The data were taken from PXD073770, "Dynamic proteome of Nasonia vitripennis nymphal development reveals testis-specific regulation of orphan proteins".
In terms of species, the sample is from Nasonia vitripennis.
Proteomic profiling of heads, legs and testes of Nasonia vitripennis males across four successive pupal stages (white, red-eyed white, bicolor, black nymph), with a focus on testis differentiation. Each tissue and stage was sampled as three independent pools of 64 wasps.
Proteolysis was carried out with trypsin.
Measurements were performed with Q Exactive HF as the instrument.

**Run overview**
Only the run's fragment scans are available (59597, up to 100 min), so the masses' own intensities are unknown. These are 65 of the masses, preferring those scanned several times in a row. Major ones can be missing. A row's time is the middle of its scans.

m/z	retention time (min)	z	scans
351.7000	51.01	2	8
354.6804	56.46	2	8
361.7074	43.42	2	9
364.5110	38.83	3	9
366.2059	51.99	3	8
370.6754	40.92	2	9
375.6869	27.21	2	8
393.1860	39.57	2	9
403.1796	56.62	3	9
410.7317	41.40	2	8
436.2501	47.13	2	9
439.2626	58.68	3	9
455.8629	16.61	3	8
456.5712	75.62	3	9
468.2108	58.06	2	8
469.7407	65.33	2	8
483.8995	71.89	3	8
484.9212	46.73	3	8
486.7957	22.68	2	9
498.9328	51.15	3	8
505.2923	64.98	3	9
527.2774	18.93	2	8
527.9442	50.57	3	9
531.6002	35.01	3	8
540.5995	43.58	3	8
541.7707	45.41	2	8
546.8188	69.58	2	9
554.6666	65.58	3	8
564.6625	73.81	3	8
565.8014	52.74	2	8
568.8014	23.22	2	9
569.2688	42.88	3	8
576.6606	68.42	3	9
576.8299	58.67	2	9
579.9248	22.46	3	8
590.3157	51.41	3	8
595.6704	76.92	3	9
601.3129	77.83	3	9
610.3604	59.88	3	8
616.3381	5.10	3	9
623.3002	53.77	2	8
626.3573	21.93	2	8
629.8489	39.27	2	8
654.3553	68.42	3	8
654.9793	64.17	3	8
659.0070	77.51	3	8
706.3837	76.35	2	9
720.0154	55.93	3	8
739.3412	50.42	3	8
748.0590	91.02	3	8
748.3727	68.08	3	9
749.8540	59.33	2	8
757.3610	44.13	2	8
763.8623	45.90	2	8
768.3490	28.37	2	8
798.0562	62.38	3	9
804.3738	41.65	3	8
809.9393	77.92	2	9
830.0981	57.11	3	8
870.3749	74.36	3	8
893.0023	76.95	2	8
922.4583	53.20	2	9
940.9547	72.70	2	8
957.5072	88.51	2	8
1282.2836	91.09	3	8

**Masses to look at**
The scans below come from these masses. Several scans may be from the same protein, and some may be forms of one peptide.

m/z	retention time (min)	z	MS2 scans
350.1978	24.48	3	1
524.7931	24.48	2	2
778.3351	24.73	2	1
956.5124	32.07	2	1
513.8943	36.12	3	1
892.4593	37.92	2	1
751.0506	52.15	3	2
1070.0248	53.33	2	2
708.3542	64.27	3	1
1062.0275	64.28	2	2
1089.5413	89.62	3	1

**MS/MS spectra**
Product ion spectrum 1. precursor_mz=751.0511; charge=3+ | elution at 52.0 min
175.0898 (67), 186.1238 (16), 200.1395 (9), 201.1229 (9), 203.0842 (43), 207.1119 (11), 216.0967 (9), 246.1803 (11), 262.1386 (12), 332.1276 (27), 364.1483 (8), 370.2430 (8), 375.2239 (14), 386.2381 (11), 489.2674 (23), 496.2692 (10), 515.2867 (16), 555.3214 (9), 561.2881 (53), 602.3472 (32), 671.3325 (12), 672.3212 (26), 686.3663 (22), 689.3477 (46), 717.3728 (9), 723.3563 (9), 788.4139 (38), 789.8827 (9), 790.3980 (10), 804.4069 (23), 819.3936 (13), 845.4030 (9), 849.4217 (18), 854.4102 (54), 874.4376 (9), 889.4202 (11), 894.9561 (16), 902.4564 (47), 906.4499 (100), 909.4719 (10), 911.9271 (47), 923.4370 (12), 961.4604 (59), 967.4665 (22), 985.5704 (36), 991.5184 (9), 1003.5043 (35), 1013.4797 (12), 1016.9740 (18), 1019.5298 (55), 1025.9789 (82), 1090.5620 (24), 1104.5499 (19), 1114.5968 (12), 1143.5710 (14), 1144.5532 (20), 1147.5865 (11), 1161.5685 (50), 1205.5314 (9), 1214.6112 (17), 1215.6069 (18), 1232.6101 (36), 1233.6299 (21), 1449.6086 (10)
Rank 1: KAGIANMYGIAGTTNVQGEEVK, very strong, 99%
From: Fructose-1,6-bisphosphatase isozyme 2 (100114529, A0A7M7IPB6)
Interpreted peaks: 200.14 = b2, 216.10 = internal TN, 246.18 = y2, 370.24 = b4, 375.22 = y3, 555.32 = b6, 561.29 = y5, 671.33 = y6-H2O, 672.32 = y6-NH3, 686.37 = b7, 689.35 = y6, 723.36 = b15-H2O²⁺, 788.41 = y7, 849.42 = b8, 874.44 = b18²⁺, 889.42 = b9-NH3, 902.46 = y8, 906.45 = b9, 1003.50 = y9, 1019.53 = b10, 1090.56 = b11, 1104.55 = y10, 1143.57 = y11-H2O, 1144.55 = y11-NH3, 1147.59 = b12, 1161.57 = y11, 1214.61 = y12-H2O, 1215.61 = y12-H2O iso1, 1232.61 = y12
Further peaks fit a co-eluting peptide: AMEVDERPTEQYSDIGGLDK, charge 3, m/z 751.68; its peaks: 203.08 = b2, 262.14 = y2, 332.13 = b3, 489.27 = y5, 602.35 = y6, 717.37 = y7, 804.41 = y8, 967.47 = y9

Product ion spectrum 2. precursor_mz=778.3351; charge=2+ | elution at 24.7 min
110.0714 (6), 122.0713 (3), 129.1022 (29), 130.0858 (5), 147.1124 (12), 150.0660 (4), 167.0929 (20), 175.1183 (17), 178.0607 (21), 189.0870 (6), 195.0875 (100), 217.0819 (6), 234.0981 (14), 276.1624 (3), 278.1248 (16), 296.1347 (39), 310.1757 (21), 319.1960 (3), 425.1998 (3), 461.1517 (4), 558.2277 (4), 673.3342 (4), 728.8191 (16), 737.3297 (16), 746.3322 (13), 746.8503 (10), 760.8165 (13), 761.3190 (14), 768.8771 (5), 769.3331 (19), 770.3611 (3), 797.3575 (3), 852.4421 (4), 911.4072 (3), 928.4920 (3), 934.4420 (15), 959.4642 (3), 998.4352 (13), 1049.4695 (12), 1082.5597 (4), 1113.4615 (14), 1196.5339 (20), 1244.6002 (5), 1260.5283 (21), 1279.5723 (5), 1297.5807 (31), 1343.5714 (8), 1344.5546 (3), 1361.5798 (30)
Rank 1: GHTFDSNC[+57.0215]M[+15.9949]TLTR, very strong, 99%
From: Fructose-1,6-bisphosphatase isozyme 2 (100114529, A0A7M7IPB6)
Interpreted peaks: 110.07 = immonium H, 167.09 = a2, 175.12 = y1, 195.09 = b2, 276.16 = y2, 278.12 = b3-H2O, 296.13 = b3, 558.23 = b5, 746.33 = prec-CH4SO²⁺, 769.33 = prec-H2O²⁺, 797.36 = y6, 911.41 = y7, 934.44 = y8-CH4SO, 998.44 = y8, 1049.47 = y9-CH4SO, 1113.46 = y9, 1196.53 = y10-CH4SO, 1260.53 = y10, 1297.58 = y11-CH4SO, 1343.57 = y11-H2O, 1344.55 = y11-NH3, 1361.58 = y11

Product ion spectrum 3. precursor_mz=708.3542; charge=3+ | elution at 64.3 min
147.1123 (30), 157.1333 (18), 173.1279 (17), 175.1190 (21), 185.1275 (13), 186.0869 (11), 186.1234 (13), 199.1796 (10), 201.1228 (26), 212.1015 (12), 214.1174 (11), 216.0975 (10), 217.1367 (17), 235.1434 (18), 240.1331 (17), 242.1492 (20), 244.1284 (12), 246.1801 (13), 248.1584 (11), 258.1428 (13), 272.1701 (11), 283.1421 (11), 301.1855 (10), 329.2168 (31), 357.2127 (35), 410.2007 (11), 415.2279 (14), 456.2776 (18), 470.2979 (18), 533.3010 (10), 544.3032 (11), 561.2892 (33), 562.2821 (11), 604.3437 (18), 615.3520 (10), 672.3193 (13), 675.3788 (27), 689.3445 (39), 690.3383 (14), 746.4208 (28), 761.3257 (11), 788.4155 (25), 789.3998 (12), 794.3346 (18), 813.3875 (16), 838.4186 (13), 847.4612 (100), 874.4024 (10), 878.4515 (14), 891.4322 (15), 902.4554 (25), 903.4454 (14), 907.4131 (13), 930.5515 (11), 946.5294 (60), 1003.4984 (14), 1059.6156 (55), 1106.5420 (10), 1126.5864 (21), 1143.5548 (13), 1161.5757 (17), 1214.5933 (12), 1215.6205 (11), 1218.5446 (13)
Compared with scan 1, the neutral mass is about 128.09 Da lighter. Recurring here: that scan's y2, y5, y6, y7, y8, y9 and y11. Shifted by that mass: scan 1's b4 to 242.15 (b3 here), b10 to 891.43 (b9 here).
Rank 1: AGIANMYGIAGTTNVQGEEVK, very strong, 99%
From: Fructose-1,6-bisphosphatase isozyme 2 (100114529, A0A7M7IPB6)
Interpreted peaks: 147.11 = y1, 242.15 = b3, 246.18 = y2, 357.21 = y3-H2O, 410.20 = b5-NH3, 561.29 = y5, 672.32 = y6-NH3, 689.34 = y6, 761.33 = b8-NH3, 788.42 = y7, 874.40 = b9-NH3, 891.43 = b9, 902.46 = y8, 1003.50 = y9, 1143.55 = y11-H2O, 1161.58 = y11, 1214.59 = y12-H2O
Further peaks fit a co-eluting peptide: LSGVLVTAAASTVAR, charge 2, m/z 708.42; its peaks: 175.12 = y1, 201.12 = b2, 258.14 = b3, 470.30 = b5, 533.30 = y5, 604.34 = y6, 675.38 = y7, 847.46 = y9, 946.53 = y10, 1059.62 = y11

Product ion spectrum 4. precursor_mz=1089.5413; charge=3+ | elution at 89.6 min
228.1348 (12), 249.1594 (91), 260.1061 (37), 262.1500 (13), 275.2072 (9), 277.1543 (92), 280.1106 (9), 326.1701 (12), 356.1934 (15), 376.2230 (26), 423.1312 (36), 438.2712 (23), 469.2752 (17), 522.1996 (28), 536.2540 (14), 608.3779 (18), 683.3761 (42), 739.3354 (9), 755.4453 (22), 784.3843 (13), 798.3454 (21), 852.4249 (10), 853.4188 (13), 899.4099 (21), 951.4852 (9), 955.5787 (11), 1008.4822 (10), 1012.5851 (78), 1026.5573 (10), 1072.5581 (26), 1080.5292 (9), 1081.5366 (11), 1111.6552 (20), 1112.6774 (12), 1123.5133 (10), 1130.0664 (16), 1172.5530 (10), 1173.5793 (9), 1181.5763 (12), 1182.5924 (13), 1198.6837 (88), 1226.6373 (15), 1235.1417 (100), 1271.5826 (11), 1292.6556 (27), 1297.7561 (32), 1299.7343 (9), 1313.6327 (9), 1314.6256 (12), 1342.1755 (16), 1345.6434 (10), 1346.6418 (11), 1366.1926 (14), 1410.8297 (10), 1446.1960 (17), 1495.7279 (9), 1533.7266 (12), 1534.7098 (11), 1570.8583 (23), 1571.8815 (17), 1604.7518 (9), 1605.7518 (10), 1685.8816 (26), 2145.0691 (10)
Rank 1: YIVC[+57.0215]FDPLDGSSNIDC[+57.0215]LVSVGSIFGIYKK, very strong, 99%
From: Fructose-1,6-bisphosphatase isozyme 2 (100114529, A0A7M7IPB6)
Interpreted peaks: 228.13 = internal NI, 249.16 = a2, 260.11 = internal VC[+57.0215], 275.21 = y2, 277.15 = b2, 326.17 = internal DPL, 376.22 = b3, 423.13 = internal C[+57.0215]FD, 438.27 = y3, 469.28 = y8-H2O²⁺, 522.20 = internal VC[+57.0215]FD, 536.25 = b4, 608.38 = y5, 755.45 = y6, 798.35 = b6, 1008.48 = b8, 1012.59 = y9, 1072.56 = y20²⁺, 1111.66 = y10, 1123.51 = b9, 1130.07 = y21²⁺, 1198.68 = y11, 1226.64 = y23-NH3²⁺, 1235.14 = y23²⁺, 1292.66 = y24²⁺, 1297.76 = y12, 1366.19 = y25²⁺, 1410.83 = y13, 1446.20 = y26²⁺, 1495.73 = y27²⁺, 1570.86 = y14, 1685.88 = y15

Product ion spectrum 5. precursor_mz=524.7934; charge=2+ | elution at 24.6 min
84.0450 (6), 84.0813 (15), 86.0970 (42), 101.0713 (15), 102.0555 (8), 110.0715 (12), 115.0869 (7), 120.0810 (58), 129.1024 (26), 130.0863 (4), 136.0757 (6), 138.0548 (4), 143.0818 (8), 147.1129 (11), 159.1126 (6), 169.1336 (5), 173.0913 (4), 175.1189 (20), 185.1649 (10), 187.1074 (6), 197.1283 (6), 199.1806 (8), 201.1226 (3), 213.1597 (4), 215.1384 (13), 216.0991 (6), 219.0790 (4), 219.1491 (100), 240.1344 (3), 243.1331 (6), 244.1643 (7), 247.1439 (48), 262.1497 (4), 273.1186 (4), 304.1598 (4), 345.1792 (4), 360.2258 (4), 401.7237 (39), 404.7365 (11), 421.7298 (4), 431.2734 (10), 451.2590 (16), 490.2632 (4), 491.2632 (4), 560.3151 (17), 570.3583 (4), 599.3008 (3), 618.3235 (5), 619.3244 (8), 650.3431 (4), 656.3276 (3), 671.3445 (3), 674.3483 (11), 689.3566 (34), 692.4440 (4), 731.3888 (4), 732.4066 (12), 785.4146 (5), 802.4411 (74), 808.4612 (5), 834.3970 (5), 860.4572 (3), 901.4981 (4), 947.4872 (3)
Rank 1: FVLEEQRK, very strong, 99%
From: Fructose-1,6-bisphosphatase isozyme 2 (100114529, A0A7M7IPB6)
Interpreted peaks: 84.05 = immonium E-H2O, 84.08 = immonium K-NH3, 86.10 = immonium L/I, 101.07 = immonium Q, 102.06 = immonium E, 120.08 = immonium F, 129.10 = y1-H2O, 130.09 = y1-NH3, 147.11 = y1, 185.16 = internal VL-CO, 213.16 = internal VL, 215.14 = internal LE-CO, 219.15 = a2, 243.13 = internal LE, 247.14 = b2, 345.18 = y5²⁺, 360.23 = b3, 401.72 = y6²⁺, 431.27 = y3, 451.26 = y7²⁺, 560.32 = y4, 671.34 = y5-H2O, 689.36 = y5, 785.41 = y6-NH3, 802.44 = y6

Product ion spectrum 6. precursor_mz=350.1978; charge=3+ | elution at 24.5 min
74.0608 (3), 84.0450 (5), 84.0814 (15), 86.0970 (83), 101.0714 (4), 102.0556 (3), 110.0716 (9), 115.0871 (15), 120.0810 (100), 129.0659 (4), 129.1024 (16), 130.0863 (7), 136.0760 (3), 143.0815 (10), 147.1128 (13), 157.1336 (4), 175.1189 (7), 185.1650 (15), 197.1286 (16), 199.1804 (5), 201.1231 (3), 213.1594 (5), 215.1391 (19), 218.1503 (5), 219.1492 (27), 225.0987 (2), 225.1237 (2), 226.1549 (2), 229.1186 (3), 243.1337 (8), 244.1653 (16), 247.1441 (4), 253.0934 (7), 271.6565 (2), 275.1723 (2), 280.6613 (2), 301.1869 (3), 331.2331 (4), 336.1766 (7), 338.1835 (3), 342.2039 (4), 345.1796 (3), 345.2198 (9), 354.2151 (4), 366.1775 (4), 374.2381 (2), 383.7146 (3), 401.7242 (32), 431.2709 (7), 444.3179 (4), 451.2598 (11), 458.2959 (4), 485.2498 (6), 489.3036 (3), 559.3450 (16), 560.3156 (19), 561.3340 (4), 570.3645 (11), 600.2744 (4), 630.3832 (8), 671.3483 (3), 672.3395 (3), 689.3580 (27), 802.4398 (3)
The same neutral mass as scan 5, in a different charge state and at about the same time. The peaks in common include that scan's y1, y3, y4, y5, y5²⁺, y6, y6²⁺ and y7²⁺.
Rank 1: FVLEEQRK, very strong, 99%
From: Fructose-1,6-bisphosphatase isozyme 2 (100114529, A0A7M7IPB6)
Interpreted peaks: 74.06 = y1²⁺, 84.05 = immonium E-H2O, 84.08 = immonium K-NH3, 86.10 = immonium L/I, 101.07 = immonium Q, 102.06 = immonium E, 120.08 = immonium F, 129.10 = y1-H2O, 130.09 = y1-NH3, 147.11 = y1, 185.17 = internal VL-CO, 213.16 = internal VL, 215.14 = internal LE-CO, 219.15 = a2, 225.12 = internal LE-H2O, 243.13 = internal LE, 247.14 = b2, 271.66 = y4-H2O²⁺, 280.66 = y4²⁺, 336.18 = y5-H2O²⁺, 342.20 = internal VLE, 345.18 = y5²⁺, 401.72 = y6²⁺, 431.27 = y3, 451.26 = y7²⁺, 560.32 = y4, 671.35 = y5-H2O, 689.36 = y5, 802.44 = y6

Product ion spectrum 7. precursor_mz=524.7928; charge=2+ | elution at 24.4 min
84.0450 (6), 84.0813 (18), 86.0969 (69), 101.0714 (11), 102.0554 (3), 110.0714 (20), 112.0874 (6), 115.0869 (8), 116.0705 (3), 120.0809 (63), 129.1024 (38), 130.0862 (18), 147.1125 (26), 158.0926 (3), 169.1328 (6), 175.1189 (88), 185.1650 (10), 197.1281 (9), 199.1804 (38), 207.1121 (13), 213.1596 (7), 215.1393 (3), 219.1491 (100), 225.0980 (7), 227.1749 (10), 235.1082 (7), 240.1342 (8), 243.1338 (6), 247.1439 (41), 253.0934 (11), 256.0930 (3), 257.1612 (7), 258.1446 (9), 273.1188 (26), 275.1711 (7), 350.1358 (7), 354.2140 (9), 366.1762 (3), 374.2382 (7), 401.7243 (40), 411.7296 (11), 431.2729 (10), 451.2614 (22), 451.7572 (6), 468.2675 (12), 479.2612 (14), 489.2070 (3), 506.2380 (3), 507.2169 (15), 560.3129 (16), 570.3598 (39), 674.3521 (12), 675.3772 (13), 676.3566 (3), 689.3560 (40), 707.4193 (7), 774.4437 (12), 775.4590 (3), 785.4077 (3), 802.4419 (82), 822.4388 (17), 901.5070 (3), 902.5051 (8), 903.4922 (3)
The same neutral mass as scan 6, at another charge and at about the same time. The peaks in common include scan 6's b2, y1, y3, y4, y5, y6, y6²⁺ and y7²⁺.
Rank 1: FVLEEQRK, moderate, 70%; alternatively FVLEERQK, very weak, 30%
From: Fructose-1,6-bisphosphatase isozyme 2 (100114529, A0A7M7IPB6), if the peptide is right
Interpreted peaks for the first candidate: 84.05 = immonium E-H2O, 84.08 = immonium K-NH3, 86.10 = immonium L/I, 101.07 = immonium Q, 102.06 = immonium E, 112.09 = immonium R-NH3, 120.08 = immonium F, 129.10 = y1-H2O, 130.09 = y1-NH3, 147.11 = y1, 185.17 = internal VL-CO, 213.16 = internal VL, 215.14 = internal LE-CO, 219.15 = a2, 243.13 = internal LE, 247.14 = b2, 401.72 = y6²⁺, 431.27 = y3, 451.26 = y7²⁺, 560.31 = y4, 689.36 = y5, 785.41 = y6-NH3, 802.44 = y6, 901.51 = y7
Further peaks fit a co-eluting peptide: LLDHPVVQK, charge 2, m/z 524.81; its peaks: 227.17 = b2, 275.17 = y2, 374.24 = y3, 479.26 = b4, 570.36 = y5, 675.38 = b6, 707.42 = y6, 902.51 = b8

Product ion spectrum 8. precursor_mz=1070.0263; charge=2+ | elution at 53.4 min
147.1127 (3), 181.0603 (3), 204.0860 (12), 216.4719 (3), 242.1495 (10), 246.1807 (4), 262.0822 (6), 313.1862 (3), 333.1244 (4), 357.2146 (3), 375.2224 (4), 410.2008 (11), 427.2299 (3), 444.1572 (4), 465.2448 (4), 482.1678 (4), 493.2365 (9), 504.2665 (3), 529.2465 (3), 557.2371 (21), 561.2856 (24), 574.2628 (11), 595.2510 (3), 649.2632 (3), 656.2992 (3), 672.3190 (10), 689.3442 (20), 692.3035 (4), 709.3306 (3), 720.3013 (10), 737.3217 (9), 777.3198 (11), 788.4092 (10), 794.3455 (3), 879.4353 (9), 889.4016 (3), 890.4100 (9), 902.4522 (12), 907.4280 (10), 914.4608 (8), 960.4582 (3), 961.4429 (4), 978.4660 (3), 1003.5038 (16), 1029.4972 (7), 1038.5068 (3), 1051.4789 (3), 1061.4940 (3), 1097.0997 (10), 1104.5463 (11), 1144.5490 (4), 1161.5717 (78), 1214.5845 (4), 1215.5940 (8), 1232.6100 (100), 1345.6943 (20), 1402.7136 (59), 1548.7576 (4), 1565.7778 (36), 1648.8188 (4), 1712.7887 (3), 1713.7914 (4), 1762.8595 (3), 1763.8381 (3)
Against scan 3, this peptide measures about 16.00 Da heavier. Shared peaks include that scan's y1, y2, y5, y6, y7, y8, y9 and y11. Moved by the same mass: scan 3's b9 to 907.43.
Rank 1: AGIANM[+15.9949]YGIAGTTNVQGEEVK, very strong, 99%
From: Fructose-1,6-bisphosphatase isozyme 2 (100114529, A0A7M7IPB6)
Interpreted peaks: 147.11 = y1, 242.15 = b3, 246.18 = y2, 313.19 = b4, 333.12 = internal ANM[+15.9949], 357.21 = y3-H2O, 375.22 = y3, 410.20 = b5-NH3, 427.23 = b5, 482.17 = internal NM[+15.9949]YG, 504.27 = y4, 557.24 = b6-NH3, 561.29 = y5, 574.26 = b6, 672.32 = y6-NH3, 689.34 = y6, 709.33 = a7, 720.30 = b7-NH3, 737.32 = b7, 777.32 = b8-NH3, 788.41 = y7, 794.35 = b8, 879.44 = a9, 890.41 = b9-NH3, 902.45 = y8, 907.43 = b9, 960.46 = b10-H2O, 961.44 = b10-NH3, 978.47 = b10, 1003.50 = y9, 1061.49 = prec-NH3²⁺, 1104.55 = y10, 1144.55 = y11-NH3, 1161.57 = y11, 1214.58 = y12-H2O, 1215.59 = y12-NH3, 1232.61 = y12, 1345.69 = y13, 1402.71 = y14, 1548.76 = y15-NH3, 1565.78 = y15, 1648.82 = y16-CH4SO, 1762.86 = y17-CH4SO

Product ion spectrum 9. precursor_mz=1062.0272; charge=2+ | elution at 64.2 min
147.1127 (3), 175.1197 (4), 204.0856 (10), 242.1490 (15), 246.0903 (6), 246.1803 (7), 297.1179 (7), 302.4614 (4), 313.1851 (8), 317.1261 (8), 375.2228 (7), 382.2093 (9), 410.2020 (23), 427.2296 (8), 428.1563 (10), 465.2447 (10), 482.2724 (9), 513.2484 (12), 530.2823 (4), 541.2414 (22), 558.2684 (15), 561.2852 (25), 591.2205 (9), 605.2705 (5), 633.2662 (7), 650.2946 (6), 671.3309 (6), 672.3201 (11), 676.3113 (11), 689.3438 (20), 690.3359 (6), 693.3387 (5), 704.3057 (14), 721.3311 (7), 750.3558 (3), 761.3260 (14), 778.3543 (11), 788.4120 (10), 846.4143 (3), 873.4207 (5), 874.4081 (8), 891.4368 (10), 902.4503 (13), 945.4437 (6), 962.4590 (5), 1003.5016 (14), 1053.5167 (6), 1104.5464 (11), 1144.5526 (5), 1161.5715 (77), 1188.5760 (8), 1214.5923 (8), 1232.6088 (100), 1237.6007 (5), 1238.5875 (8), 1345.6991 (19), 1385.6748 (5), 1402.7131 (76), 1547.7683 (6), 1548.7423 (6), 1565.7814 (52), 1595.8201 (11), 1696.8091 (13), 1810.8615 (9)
The same neutral mass as scan 3, in a different charge state and at about the same time. Shared peaks include scan 3's y1, y2, y5, y6, y7, y8, y9 and y11.
Rank 1: AGIANMYGIAGTTNVQGEEVK, very strong, 99%
From: Fructose-1,6-bisphosphatase isozyme 2 (100114529, A0A7M7IPB6)
Interpreted peaks: 147.11 = y1, 242.15 = b3, 246.09 = internal NM, 246.18 = y2, 313.19 = b4, 317.13 = internal ANM, 375.22 = y3, 410.20 = b5-NH3, 427.23 = b5, 541.24 = b6-NH3, 558.27 = b6, 561.29 = y5, 671.33 = y6-H2O, 672.32 = y6-NH3, 689.34 = y6, 693.34 = a7, 704.31 = b7-NH3, 721.33 = b7, 750.36 = a8, 761.33 = b8-NH3, 778.35 = b8, 788.41 = y7, 873.42 = b9-H2O, 874.41 = b9-NH3, 891.44 = b9, 902.45 = y8, 945.44 = b10-NH3, 1003.50 = y9, 1053.52 = prec-NH3²⁺, 1104.55 = y10, 1144.55 = y11-NH3, 1161.57 = y11, 1214.59 = y12-H2O, 1232.61 = y12, 1345.70 = y13, 1385.67 = y14-NH3, 1402.71 = y14, 1547.77 = y15-H2O, 1548.74 = y15-NH3, 1565.78 = y15, 1696.81 = y16, 1810.86 = y17

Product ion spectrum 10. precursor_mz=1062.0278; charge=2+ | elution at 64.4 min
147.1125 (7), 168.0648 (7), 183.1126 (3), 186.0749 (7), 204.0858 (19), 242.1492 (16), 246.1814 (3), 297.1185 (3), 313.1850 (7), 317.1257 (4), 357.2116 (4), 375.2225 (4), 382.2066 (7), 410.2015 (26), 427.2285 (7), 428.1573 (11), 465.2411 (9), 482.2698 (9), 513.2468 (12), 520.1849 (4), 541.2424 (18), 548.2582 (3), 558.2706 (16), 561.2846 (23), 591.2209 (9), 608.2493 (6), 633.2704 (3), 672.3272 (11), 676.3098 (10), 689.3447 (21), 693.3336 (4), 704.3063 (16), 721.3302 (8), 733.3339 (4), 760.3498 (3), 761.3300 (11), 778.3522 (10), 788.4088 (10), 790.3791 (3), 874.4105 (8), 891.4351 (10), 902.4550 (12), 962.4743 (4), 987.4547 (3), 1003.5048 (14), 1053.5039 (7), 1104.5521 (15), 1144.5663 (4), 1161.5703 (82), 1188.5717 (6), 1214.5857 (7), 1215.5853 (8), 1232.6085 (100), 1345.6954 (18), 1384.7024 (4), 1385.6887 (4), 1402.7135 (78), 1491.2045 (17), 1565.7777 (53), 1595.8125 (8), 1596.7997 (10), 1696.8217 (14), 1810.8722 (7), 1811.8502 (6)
Same neutral mass as scan 3, in a different charge state and at about the same time. Shared peaks include that scan's y1, y2, y5, y6, y7, y8, y9 and y11.
Rank 1: AGIANMYGIAGTTNVQGEEVK, very strong, 99%
From: Fructose-1,6-bisphosphatase isozyme 2 (100114529, A0A7M7IPB6)
Interpreted peaks: 147.11 = y1, 242.15 = b3, 246.18 = y2, 313.19 = b4, 317.13 = internal ANM, 357.21 = y3-H2O, 375.22 = y3, 410.20 = b5-NH3, 427.23 = b5, 541.24 = b6-NH3, 558.27 = b6, 561.28 = y5, 689.34 = y6, 693.33 = a7, 704.31 = b7-NH3, 721.33 = b7, 760.35 = b8-H2O, 761.33 = b8-NH3, 778.35 = b8, 788.41 = y7, 874.41 = b9-NH3, 891.44 = b9, 902.46 = y8, 962.47 = b10, 1003.50 = y9, 1053.50 = prec-NH3²⁺, 1104.55 = y10, 1161.57 = y11, 1215.59 = y12-NH3, 1232.61 = y12, 1345.70 = y13, 1384.70 = y14-H2O, 1385.69 = y14-NH3, 1402.71 = y14, 1565.78 = y15, 1696.82 = y16, 1810.87 = y17

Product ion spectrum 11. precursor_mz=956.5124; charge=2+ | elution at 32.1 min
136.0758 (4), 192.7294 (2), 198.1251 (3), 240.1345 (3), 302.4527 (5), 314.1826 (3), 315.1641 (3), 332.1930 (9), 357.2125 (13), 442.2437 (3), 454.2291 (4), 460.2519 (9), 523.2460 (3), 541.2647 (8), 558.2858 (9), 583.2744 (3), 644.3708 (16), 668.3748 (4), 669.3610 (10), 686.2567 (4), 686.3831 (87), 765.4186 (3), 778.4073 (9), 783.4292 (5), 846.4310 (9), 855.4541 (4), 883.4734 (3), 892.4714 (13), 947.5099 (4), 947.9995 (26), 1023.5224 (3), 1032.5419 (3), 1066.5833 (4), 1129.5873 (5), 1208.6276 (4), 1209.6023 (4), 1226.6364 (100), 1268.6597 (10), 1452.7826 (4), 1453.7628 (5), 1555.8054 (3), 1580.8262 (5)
Rank 1: KLDNSKPPSVSDALQQGK, very strong, 99%
From: Fructose-1,6-bisphosphatase isozyme 2 (100114529, A0A7M7IPB6)
Interpreted peaks: 314.18 = y3-H2O, 315.16 = y3-NH3, 332.19 = y3, 357.21 = b3, 442.24 = y4-H2O, 454.23 = b4-NH3, 460.25 = y4, 541.26 = b5-NH3, 558.29 = b5, 583.27 = internal PPSVSD, 644.37 = y6, 668.37 = b6-H2O, 669.36 = b6-NH3, 686.38 = b6, 765.42 = b7-H2O, 778.41 = y15²⁺, 783.43 = b7, 846.43 = y8, 892.47 = y17²⁺, 947.51 = prec-H2O²⁺, 948.00 = prec-NH3²⁺, 1032.54 = y10, 1066.58 = b10, 1129.59 = y11, 1208.63 = y12-H2O, 1209.60 = y12-NH3, 1226.64 = y12, 1268.66 = b12, 1452.78 = b14, 1555.81 = y15, 1580.83 = b15

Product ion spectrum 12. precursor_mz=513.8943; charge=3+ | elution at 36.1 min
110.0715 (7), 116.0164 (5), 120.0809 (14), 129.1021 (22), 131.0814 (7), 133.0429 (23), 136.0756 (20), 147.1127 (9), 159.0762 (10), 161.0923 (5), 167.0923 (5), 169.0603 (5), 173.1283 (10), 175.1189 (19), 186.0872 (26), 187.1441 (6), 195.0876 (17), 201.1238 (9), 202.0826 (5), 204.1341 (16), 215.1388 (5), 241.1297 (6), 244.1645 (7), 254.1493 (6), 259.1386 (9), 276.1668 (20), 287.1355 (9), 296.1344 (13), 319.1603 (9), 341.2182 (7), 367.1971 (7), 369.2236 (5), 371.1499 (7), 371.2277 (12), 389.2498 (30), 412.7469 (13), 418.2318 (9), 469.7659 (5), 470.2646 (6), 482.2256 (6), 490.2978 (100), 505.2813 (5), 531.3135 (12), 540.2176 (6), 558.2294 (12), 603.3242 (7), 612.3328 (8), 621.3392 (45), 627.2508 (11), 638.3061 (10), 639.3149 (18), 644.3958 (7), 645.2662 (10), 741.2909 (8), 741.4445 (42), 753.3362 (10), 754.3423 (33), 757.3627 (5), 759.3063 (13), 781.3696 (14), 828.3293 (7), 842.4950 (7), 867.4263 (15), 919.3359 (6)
Relative to scan 2, the neutral mass is about 15.99 Da lighter. Recurring here: scan 2's b2, b3, b5, y1 and y2. Moved by the same mass: that scan's y6 to 781.37.
Rank 1: GHTFDSNC[+57.0215]MTLTR, very strong, 99%
From: Fructose-1,6-bisphosphatase isozyme 2 (100114529, A0A7M7IPB6)
Interpreted peaks: 110.07 = immonium H, 120.08 = immonium F, 133.04 = immonium C(cam), 167.09 = a2, 175.12 = y1, 187.14 = internal TL-CO, 195.09 = b2, 202.08 = internal SN, 215.14 = internal TL, 259.14 = y2-NH3, 276.17 = y2, 296.13 = b3, 371.15 = b7-H2O²⁺, 389.25 = y3, 490.30 = y4, 540.22 = b5-H2O, 558.23 = b5, 603.32 = y5-H2O, 621.34 = y5, 627.25 = b6-H2O, 645.27 = b6, 741.29 = b7-H2O, 759.31 = b7, 781.37 = y6, 919.34 = b8

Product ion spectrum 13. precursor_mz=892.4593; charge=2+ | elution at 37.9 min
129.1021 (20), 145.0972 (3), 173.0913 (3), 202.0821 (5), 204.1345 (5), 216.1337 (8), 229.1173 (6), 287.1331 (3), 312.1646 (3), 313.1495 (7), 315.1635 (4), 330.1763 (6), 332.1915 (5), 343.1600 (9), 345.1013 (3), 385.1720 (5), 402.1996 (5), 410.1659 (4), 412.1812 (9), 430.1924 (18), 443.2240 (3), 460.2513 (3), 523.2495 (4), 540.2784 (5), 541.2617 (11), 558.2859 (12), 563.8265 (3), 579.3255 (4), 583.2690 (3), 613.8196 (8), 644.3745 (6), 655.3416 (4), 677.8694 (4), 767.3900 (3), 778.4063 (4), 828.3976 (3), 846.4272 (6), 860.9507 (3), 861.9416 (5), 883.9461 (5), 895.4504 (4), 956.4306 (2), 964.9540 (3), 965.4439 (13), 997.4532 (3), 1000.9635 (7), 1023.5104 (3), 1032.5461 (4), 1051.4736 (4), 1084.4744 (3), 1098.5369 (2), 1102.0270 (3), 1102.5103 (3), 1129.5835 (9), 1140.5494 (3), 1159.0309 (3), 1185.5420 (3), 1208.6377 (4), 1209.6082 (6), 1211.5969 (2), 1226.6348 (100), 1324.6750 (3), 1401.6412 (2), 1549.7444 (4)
Against scan 11, this peptide measures about 128.11 Da lighter. Shared peaks include that scan's y3, y4, y6, y8, y10, y11, y12 and y15²⁺. Moved by the same mass: that scan's b6 to 558.29 (b5 here), b12 to 1140.55 (b11 here), b14 to 1324.68 (b13 here).
Rank 1: LDNSKPPSVSDALQQGK, very strong, 99%
From: Fructose-1,6-bisphosphatase isozyme 2 (100114529, A0A7M7IPB6)
Interpreted peaks: 129.10 = y1-H2O, 202.08 = internal NS, 204.13 = y2, 216.13 = internal SK, 229.12 = b2, 312.16 = internal NSK-H2O, 315.16 = a3, 330.18 = internal NSK, 332.19 = y3, 343.16 = b3, 402.20 = a4, 412.18 = b4-H2O, 430.19 = b4, 443.22 = y4-NH3, 460.25 = y4, 540.28 = b5-H2O, 541.26 = b5-NH3, 558.29 = b5, 583.27 = internal PPSVSD, 613.82 = y12²⁺, 644.37 = y6, 655.34 = b6, 677.87 = y13²⁺, 778.41 = y15²⁺, 846.43 = y8, 883.95 = prec-NH3²⁺, 1032.55 = y10, 1129.58 = y11, 1140.55 = b11, 1208.64 = y12-H2O, 1209.61 = y12-NH3, 1211.60 = b12, 1226.63 = y12, 1324.68 = b13
Further peaks fit a co-eluting peptide: TANANTTAPTSDKNTTSSSEDSLFGR, charge 3, m/z 891.75; its peaks: 173.09 = b2, 287.13 = b3, 579.33 = y5, 997.45 = y9, 1185.54 = y11

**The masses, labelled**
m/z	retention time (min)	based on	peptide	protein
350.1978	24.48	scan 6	FVLEEQRK	Fructose-1,6-bisphosphatase isozyme 2 (A0A7M7IPB6)
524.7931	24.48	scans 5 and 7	FVLEEQRK	Fructose-1,6-bisphosphatase isozyme 2 (A0A7M7IPB6)
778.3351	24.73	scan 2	GHTFDSNC[+57.0215]M[+15.9949]TLTR	Fructose-1,6-bisphosphatase isozyme 2 (A0A7M7IPB6)
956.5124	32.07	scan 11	KLDNSKPPSVSDALQQGK	Fructose-1,6-bisphosphatase isozyme 2 (A0A7M7IPB6)
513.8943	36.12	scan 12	GHTFDSNC[+57.0215]MTLTR	Fructose-1,6-bisphosphatase isozyme 2 (A0A7M7IPB6)
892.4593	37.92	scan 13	LDNSKPPSVSDALQQGK	Fructose-1,6-bisphosphatase isozyme 2 (A0A7M7IPB6)
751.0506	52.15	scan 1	KAGIANMYGIAGTTNVQGEEVK	Fructose-1,6-bisphosphatase isozyme 2 (A0A7M7IPB6)
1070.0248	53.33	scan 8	AGIANM[+15.9949]YGIAGTTNVQGEEVK	Fructose-1,6-bisphosphatase isozyme 2 (A0A7M7IPB6)
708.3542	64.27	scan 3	AGIANMYGIAGTTNVQGEEVK	Fructose-1,6-bisphosphatase isozyme 2 (A0A7M7IPB6)
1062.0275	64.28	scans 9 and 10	AGIANMYGIAGTTNVQGEEVK	Fructose-1,6-bisphosphatase isozyme 2 (A0A7M7IPB6)
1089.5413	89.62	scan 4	YIVC[+57.0215]FDPLDGSSNIDC[+57.0215]LVSVGSIFGIYKK	Fructose-1,6-bisphosphatase isozyme 2 (A0A7M7IPB6)

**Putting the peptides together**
- Scans 1, 2, 3, 4, 5, 6, 8, 9, 10, 11, 12 and 13: 7 peptides of Fructose-1,6-bisphosphatase isozyme 2 (100114529, A0A7M7IPB6). These scans cover residues 5-25, 53-74 and 116-161 of its 338 residues. Scan 7 may belong here too.